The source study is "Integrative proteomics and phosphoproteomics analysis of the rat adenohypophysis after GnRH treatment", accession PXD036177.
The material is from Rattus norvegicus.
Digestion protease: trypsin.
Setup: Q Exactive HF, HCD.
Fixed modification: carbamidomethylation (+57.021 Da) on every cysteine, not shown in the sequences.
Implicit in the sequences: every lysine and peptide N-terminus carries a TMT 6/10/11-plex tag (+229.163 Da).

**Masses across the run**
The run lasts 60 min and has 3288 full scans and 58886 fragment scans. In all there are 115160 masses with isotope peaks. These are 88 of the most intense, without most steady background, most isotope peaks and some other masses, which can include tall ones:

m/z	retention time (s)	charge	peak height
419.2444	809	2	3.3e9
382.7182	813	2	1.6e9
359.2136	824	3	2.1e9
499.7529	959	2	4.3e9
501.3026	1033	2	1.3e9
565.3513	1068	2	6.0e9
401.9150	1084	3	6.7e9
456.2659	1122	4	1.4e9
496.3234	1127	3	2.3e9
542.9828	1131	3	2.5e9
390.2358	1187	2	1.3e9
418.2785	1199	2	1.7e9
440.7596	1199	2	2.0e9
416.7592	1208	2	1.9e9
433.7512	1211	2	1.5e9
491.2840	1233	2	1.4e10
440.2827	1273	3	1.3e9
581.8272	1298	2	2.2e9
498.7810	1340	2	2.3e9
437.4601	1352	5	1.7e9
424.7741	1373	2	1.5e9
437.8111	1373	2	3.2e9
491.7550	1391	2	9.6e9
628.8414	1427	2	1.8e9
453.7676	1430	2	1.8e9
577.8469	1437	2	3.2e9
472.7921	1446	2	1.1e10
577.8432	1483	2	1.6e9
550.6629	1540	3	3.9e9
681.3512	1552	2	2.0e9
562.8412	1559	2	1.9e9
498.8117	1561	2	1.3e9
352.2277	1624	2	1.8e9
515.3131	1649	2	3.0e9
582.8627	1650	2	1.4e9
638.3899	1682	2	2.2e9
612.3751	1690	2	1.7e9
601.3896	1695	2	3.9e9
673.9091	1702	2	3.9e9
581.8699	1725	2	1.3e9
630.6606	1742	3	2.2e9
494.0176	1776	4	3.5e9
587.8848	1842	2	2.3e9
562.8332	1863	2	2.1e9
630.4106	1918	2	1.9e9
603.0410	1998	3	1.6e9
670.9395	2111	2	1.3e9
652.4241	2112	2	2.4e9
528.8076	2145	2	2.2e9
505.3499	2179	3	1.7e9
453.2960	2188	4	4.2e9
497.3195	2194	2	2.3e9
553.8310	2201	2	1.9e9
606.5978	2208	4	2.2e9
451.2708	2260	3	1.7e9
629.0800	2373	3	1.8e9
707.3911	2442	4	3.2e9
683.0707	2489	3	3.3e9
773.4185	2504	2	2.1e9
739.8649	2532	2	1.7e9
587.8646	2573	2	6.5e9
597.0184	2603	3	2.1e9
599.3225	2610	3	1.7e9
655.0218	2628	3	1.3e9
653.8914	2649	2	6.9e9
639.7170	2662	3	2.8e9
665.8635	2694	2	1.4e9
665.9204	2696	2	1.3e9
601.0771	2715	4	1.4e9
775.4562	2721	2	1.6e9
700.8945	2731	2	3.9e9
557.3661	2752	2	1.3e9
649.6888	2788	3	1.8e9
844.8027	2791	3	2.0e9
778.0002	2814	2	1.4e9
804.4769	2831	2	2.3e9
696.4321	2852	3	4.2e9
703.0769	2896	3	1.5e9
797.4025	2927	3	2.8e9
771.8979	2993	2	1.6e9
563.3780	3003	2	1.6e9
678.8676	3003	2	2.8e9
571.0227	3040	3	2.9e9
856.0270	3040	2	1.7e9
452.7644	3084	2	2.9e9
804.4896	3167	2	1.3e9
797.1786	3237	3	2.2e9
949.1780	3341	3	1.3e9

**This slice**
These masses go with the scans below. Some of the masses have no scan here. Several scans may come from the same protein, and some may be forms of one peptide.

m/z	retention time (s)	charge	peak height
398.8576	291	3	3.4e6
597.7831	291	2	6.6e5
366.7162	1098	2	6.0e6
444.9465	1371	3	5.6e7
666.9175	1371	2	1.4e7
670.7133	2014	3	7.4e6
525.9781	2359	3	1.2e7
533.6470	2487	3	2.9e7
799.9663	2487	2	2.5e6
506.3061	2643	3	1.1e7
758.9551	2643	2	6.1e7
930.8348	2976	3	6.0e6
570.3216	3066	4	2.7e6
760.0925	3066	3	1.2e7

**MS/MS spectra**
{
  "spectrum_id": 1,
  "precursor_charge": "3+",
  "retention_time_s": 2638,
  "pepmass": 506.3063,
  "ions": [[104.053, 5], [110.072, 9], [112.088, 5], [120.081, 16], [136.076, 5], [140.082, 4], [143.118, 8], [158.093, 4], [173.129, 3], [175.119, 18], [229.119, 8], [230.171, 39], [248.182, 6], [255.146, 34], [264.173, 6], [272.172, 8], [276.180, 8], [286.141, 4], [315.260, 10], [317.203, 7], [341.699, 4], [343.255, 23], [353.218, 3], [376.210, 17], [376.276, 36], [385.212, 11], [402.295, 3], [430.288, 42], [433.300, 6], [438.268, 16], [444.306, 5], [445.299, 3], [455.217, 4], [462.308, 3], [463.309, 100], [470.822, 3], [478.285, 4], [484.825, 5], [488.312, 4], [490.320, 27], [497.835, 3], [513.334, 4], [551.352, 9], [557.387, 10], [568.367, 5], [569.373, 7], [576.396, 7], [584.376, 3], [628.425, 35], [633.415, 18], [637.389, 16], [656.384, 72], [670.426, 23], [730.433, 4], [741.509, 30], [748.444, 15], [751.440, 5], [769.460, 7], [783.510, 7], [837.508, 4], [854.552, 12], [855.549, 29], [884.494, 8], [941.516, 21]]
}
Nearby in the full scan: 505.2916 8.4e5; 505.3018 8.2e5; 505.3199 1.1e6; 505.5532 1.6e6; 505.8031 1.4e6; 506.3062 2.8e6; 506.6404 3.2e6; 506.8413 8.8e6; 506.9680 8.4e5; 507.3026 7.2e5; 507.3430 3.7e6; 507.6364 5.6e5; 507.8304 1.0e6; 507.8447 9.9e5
Call: SLPEIDGLSK
Posterior probability: 99%
Marked peaks:
  230.17 intact tag
  286.14 internal IDG
  317.20 b1
  376.28 y1
  402.30 a2
  430.29 b2
  445.30 y2-H2O
  455.22 internal PEID
  463.31 y2
  576.40 y3
  633.42 y4
  656.38 b4
  730.43 y5-H2O
  748.44 y5
  884.49 b6
  941.52 b7

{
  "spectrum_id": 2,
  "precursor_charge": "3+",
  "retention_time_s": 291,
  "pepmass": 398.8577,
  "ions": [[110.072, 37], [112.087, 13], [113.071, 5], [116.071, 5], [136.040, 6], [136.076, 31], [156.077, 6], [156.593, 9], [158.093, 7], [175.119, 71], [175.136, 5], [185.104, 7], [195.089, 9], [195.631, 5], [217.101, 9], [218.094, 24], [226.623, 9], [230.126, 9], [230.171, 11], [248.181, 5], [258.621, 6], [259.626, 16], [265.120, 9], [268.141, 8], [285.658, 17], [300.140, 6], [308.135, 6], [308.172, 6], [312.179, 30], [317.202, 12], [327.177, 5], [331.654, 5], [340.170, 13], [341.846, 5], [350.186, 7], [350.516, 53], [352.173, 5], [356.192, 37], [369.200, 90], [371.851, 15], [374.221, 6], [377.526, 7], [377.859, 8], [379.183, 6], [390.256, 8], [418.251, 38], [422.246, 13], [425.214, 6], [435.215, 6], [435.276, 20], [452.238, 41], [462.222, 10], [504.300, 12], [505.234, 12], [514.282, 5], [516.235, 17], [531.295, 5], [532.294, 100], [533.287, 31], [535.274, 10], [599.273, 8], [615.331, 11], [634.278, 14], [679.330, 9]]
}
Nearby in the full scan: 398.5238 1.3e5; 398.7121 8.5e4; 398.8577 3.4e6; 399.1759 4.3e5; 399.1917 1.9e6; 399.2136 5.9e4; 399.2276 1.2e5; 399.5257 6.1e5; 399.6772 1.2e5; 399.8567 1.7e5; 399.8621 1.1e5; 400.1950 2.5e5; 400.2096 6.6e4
Call: STNM[Oxidation]M[Oxidation]GHR
Posterior probability: 99%
Marked peaks:
  110.07 immonium H
  112.09 immonium R-NH3
  156.59 y2++
  158.09 y1-NH3
  175.12 y1
  185.10 y3++
  195.09 internal GH
  226.62 y4-CH4SO++
  230.17 intact tag
  258.62 y4++
  312.18 y2
  317.20 b1
  352.17 y3-NH3
  369.20 y3
  377.53 precursor-CH4SO+++
  377.86 precursor-CH4SO+++ isotope
  390.26 a2
  418.25 b2
  452.24 y4-CH4SO
  504.30 a3
  514.28 b3-H2O
  516.24 y4
  532.29 b3
  599.27 y5-CH4SO
  615.33 b4-CH4SO
  679.33 b4

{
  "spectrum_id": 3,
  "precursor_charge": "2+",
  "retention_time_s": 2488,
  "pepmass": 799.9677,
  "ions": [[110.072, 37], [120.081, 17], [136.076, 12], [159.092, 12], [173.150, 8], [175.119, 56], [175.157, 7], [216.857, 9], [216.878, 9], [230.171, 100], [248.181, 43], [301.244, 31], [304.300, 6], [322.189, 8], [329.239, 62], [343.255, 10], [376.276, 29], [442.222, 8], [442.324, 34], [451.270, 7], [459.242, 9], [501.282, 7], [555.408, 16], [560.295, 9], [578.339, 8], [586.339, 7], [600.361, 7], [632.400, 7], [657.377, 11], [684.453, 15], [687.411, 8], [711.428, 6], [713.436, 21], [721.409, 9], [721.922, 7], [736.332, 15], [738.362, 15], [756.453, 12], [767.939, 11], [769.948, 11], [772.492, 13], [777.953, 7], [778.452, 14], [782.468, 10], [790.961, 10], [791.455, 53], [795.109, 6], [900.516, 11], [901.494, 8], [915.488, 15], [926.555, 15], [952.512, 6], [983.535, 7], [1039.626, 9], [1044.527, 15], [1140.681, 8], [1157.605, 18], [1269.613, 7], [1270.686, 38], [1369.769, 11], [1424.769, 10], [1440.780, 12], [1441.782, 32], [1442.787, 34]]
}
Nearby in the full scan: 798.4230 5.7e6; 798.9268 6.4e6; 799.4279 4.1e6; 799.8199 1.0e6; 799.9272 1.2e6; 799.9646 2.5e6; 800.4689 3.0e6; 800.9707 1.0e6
Call: VLLENQITHFR
Posterior probability: 99%
Marked peaks:
  110.07 immonium H
  120.08 immonium F
  175.12 y1
  230.17 intact tag
  301.24 a1
  322.19 y2
  329.24 b1
  442.22 y3-NH3
  442.32 b2
  459.24 y3
  555.41 b3
  560.30 y4
  684.45 b4
  790.96 precursor-H2O++
  791.46 precursor-NH3++
  915.49 y7
  926.56 b6
  1039.63 b7
  1044.53 y8
  1140.68 b8
  1157.61 y9
  1270.69 y10

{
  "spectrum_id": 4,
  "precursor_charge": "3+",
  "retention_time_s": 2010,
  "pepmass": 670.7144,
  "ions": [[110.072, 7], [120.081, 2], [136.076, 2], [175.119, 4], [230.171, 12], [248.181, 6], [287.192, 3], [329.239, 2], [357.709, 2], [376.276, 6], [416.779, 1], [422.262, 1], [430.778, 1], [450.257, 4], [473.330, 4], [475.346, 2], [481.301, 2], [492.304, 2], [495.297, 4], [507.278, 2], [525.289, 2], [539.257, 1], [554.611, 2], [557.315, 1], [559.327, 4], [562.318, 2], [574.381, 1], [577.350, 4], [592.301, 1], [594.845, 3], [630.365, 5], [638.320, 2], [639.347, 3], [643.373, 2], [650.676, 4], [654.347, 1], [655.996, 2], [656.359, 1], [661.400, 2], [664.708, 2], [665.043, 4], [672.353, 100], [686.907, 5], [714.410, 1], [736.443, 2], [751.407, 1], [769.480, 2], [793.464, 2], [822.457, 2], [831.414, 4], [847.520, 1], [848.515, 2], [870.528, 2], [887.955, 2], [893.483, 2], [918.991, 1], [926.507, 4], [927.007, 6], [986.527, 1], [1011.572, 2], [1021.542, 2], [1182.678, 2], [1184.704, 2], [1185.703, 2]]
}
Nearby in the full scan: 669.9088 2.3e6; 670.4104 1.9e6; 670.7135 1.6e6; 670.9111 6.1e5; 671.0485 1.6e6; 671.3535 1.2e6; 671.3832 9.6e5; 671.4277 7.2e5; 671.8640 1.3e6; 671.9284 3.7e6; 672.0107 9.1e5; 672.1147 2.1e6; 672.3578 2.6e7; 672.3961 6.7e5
Call: KCLEQAALVNYSR
Posterior probability: 99%
Marked peaks:
  136.08 immonium Y
  175.12 y1
  230.17 intact tag
  422.26 b3-NH3++
  430.78 b3++
  495.30 b4++
  539.26 y4
  559.33 b5++
  594.85 b6++
  630.37 b7++
  638.32 y5
  664.71 precursor-H2O+++
  665.04 precursor-NH3+++
  686.91 b8++
  736.44 b9++
  751.41 y6
  793.46 b10++
  822.46 y7
  893.48 y8
  1021.54 y9

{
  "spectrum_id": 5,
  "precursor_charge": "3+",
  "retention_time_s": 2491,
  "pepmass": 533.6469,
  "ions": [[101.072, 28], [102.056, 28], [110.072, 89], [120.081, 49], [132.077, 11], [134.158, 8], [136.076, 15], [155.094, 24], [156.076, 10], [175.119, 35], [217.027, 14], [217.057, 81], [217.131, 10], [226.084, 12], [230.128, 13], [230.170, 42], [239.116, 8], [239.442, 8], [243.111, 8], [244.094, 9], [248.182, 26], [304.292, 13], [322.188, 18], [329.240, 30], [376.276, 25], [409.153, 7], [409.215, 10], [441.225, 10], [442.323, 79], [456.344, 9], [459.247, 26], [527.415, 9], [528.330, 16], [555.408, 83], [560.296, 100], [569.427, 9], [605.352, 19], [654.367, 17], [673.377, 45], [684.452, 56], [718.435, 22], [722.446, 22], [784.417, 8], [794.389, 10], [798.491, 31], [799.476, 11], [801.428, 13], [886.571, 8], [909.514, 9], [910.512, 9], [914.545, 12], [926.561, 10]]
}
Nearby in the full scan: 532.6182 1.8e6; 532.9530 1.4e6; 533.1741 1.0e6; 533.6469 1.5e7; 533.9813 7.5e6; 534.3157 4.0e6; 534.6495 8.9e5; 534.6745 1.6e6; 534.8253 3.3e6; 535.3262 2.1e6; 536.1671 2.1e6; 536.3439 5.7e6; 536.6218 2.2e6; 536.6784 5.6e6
Same neutral mass as scan 3, in a different charge state and at about the same time. Recurring here: that scan's b2, b3, b4, b6, y1, y2, y3 and y4.
Call: VLLENQITHFR
Posterior probability: 99%
Marked peaks:
  101.07 immonium Q
  102.06 immonium E
  110.07 immonium H
  120.08 immonium F
  175.12 y1
  226.08 internal EN-H2O
  230.13 y3++
  230.17 intact tag
  239.12 internal TH
  243.11 internal NQ
  244.09 internal EN
  322.19 y2
  329.24 b1
  442.32 b2
  459.25 y3
  527.42 a3
  555.41 b3
  560.30 y4
  673.38 y5
  684.45 b4
  784.42 y6-NH3
  798.49 b5
  926.56 b6

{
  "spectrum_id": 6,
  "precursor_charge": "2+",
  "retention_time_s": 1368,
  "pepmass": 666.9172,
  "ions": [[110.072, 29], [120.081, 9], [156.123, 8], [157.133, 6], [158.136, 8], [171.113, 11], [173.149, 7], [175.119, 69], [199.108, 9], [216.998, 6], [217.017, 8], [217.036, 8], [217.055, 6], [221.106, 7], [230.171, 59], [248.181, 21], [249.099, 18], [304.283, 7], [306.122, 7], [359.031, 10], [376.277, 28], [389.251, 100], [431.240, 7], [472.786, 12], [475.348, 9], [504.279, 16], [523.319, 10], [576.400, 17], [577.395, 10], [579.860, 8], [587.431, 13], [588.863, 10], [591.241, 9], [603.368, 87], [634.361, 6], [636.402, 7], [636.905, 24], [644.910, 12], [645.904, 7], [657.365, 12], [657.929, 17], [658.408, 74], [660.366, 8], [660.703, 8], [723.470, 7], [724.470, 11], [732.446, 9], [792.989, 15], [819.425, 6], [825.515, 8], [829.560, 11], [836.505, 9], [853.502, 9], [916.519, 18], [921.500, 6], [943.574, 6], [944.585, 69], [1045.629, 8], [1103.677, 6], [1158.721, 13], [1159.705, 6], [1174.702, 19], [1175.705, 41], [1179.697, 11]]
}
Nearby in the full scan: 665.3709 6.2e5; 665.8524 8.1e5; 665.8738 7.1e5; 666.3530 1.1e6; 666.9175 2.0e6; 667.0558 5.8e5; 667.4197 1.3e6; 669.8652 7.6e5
Call: KLEDTIR
Posterior probability: 90%
Marked peaks:
  175.12 y1
  230.17 intact tag
  389.25 y3
  504.28 y4
  523.32 b5++
  579.86 b6++
  587.43 b1
  658.41 precursor-NH3++
  829.56 b3
  944.59 b4
  1045.63 b5
  1158.72 b6

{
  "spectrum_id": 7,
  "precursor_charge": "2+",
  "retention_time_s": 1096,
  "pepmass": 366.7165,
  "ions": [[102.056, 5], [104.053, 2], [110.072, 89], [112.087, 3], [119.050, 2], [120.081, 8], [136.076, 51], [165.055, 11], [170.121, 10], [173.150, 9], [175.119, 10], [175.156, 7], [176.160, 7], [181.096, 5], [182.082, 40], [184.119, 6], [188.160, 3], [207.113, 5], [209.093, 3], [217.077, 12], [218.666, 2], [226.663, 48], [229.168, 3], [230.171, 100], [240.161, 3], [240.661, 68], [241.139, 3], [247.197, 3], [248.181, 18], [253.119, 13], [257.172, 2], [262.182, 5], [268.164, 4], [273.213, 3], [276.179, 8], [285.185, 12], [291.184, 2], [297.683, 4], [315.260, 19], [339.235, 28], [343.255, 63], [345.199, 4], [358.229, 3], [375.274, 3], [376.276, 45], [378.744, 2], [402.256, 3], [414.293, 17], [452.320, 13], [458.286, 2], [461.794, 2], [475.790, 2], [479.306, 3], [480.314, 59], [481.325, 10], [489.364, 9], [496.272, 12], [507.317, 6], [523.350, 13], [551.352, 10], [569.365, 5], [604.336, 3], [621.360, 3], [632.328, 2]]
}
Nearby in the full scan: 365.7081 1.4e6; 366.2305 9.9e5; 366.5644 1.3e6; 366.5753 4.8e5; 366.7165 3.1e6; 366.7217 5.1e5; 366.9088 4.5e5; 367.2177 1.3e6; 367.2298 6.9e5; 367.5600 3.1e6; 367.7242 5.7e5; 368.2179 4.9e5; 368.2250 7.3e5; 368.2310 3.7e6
Call: no reliable match

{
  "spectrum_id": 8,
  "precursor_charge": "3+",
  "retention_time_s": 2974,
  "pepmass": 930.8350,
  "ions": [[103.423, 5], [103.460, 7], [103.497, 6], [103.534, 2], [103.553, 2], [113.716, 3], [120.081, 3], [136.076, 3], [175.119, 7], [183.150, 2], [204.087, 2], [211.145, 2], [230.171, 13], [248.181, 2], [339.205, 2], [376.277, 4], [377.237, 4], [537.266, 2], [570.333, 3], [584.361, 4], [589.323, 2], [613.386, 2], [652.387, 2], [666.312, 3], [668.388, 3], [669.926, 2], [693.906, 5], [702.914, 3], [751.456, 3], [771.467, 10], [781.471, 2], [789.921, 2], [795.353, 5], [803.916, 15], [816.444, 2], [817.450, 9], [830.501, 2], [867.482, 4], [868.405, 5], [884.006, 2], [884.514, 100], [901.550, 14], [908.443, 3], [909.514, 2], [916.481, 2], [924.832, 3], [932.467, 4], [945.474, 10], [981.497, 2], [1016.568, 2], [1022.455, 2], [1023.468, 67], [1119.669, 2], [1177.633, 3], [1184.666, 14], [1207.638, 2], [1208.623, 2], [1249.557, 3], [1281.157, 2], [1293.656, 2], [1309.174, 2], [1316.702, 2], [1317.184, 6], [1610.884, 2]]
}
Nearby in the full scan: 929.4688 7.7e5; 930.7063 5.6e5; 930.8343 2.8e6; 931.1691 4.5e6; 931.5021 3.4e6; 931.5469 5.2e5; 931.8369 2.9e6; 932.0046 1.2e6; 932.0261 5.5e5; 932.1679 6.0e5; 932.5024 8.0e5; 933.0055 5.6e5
Call: FCEELDPEKPADALATSLGLR
Posterior probability: 99%
Marked peaks:
  120.08 immonium F
  175.12 y1
  230.17 intact tag
  377.24 b1
  537.27 b2
  584.36 internal PEK
  666.31 b3
  771.47 y13++
  795.35 b4
  803.92 b9++
  830.50 y8
  867.48 internal PEKPAD
  884.51 y15++
  901.55 y9
  908.44 b5
  924.83 precursor-H2O+++
  945.47 b12++
  1016.57 y10
  1023.47 b6
  1184.67 y12
  1207.64 y20++
  1249.56 b8

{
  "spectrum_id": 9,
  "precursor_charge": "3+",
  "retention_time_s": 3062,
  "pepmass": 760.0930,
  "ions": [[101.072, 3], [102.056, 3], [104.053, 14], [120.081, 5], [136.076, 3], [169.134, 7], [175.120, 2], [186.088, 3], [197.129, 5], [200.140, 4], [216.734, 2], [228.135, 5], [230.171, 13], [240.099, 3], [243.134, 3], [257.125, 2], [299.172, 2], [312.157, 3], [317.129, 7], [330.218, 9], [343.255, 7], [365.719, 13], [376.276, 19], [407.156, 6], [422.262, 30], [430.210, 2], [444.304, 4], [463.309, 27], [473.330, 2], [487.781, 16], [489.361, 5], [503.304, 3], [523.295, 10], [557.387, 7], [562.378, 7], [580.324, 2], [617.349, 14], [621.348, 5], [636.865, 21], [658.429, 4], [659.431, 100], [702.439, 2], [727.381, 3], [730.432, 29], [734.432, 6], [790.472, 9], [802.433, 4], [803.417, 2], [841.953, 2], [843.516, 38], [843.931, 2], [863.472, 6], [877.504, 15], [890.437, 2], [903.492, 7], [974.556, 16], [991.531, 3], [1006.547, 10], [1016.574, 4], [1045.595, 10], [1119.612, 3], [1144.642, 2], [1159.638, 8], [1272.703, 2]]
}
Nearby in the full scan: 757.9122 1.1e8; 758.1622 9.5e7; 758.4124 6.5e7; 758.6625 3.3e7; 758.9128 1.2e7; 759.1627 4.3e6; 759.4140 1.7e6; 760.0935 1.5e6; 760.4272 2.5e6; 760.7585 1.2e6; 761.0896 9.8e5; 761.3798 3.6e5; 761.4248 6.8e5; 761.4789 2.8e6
Call: SSVNLLMANLESMPVSK
Posterior probability: 99%
Marked peaks:
  102.06 immonium E
  104.05 immonium M
  169.13 internal PV-CO
  186.09 internal AN
  197.13 internal PV
  200.14 internal NL-CO
  228.14 internal NL
  230.17 intact tag
  243.13 internal LE
  299.17 internal ANL
  317.13 internal MAN
  330.22 y4++
  376.28 y1
  430.21 internal LMAN
  463.31 y2
  503.30 b3
  562.38 y3
  617.35 b4
  659.43 y4
  702.44 a5
  730.43 b5
  790.47 y5
  843.52 b6
  877.50 y6
  974.56 b7
  1006.55 y7
  1045.60 b8
  1159.64 b9

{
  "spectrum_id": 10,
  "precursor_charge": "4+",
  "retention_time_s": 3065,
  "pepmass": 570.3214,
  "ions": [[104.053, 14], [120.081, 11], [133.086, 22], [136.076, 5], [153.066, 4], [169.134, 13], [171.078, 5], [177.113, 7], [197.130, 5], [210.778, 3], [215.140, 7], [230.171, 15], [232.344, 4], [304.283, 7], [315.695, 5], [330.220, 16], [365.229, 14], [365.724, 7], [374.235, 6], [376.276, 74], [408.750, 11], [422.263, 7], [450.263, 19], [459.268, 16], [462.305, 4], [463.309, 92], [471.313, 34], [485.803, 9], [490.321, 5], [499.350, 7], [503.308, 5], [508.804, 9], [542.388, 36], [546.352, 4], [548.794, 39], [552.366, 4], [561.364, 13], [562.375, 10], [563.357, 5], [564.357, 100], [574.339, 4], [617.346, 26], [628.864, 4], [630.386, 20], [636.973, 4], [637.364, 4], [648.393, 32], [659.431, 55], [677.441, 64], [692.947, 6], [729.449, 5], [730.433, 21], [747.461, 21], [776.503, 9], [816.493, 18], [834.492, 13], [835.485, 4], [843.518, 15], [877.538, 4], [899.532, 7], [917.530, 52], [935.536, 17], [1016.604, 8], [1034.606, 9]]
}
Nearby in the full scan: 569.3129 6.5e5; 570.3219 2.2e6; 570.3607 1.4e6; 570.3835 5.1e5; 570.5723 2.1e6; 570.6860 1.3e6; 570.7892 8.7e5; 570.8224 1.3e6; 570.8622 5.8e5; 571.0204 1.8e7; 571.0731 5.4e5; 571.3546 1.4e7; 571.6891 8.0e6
Same neutral mass as scan 9, at another charge and at about the same time. Shared peaks include that scan's b4, b5, b6, y1, y2, y3, y4 and y4++.
Call: SSVNLLMANLESMPVSK
Posterior probability: 99%
Marked peaks:
  104.05 immonium M
  230.17 intact tag
  330.22 y4++
  376.28 y1
  463.31 y2
  503.31 b3
  562.38 y3
  617.35 b4
  659.43 y4
  730.43 b5
  843.52 b6
Probably mixed in: FLASVSTVLTSK (3+), giving b2 490.32, b3 561.36, y3 564.36, b4 648.39, y4 677.44, b5 747.46, b6 834.49, b8 1034.61

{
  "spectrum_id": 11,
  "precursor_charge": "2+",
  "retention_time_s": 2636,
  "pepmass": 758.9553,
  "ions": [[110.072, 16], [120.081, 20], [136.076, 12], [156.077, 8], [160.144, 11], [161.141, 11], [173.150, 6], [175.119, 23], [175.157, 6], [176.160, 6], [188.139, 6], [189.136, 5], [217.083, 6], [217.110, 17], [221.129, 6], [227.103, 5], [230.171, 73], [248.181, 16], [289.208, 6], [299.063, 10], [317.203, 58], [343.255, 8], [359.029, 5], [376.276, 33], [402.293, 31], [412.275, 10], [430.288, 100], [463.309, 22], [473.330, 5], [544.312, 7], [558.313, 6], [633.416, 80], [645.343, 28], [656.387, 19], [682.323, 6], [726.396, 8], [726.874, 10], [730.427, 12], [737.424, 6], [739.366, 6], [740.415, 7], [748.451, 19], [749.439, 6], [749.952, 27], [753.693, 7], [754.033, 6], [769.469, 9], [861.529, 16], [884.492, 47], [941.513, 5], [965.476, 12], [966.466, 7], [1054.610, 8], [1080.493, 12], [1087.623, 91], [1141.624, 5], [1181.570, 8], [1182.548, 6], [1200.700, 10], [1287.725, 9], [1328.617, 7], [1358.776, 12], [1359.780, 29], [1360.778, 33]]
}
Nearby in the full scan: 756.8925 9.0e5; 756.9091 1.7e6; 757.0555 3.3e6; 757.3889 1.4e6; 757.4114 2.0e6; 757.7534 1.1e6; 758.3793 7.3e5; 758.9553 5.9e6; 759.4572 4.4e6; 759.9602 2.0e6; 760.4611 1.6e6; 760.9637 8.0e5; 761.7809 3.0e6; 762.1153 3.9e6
The same neutral mass as scan 1, at another charge and at about the same time. Recurring here: scan 1's b2, b4, b6, b7, y1, y2, y4 and y5.
Call: SLPEIDGLSK
Posterior probability: 99%
Marked peaks:
  227.10 internal PE
  230.17 intact tag
  289.21 a1
  317.20 b1
  376.28 y1
  402.29 a2
  412.28 b2-H2O
  430.29 b2
  463.31 y2
  544.31 y8++
  633.42 y4
  656.39 b4
  730.43 y5-H2O
  748.45 y5
  749.95 precursor-H2O++
  769.47 b5
  861.53 y6
  884.49 b6
  941.51 b7
  1054.61 b8
  1087.62 y8
  1141.62 b9
  1200.70 y9

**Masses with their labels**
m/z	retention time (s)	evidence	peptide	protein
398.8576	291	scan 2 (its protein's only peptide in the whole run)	STNM[Oxidation]M[Oxidation]GHR	Sec62 (rests on one peptide)
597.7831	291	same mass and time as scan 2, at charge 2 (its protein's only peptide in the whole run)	STNM[Oxidation]M[Oxidation]GHR	Sec62 (rests on one peptide)
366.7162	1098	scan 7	unknown	-
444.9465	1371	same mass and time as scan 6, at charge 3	KLEDTIR	Cadps
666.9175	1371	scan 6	KLEDTIR	Cadps
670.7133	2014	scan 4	KCLEQAALVNYSR	Cadps
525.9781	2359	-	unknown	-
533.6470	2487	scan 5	VLLENQITHFR	Cadps
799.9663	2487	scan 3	VLLENQITHFR	Cadps
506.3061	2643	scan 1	SLPEIDGLSK	Cadps
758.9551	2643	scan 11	SLPEIDGLSK	Cadps
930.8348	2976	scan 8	FCEELDPEKPADALATSLGLR	Hpf1
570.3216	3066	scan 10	SSVNLLMANLESMPVSK	Cadps
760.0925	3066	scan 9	SSVNLLMANLESMPVSK	Cadps

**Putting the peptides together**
- Scans 1, 3, 4, 5, 6, 9, 10 and 11: 5 peptides of Calcium-dependent secretion activator 1 (Cadps, Q62717). These scans cover residues 219-228, 343-359, 786-796, 838-850 and 870-876 of its 1289 residues.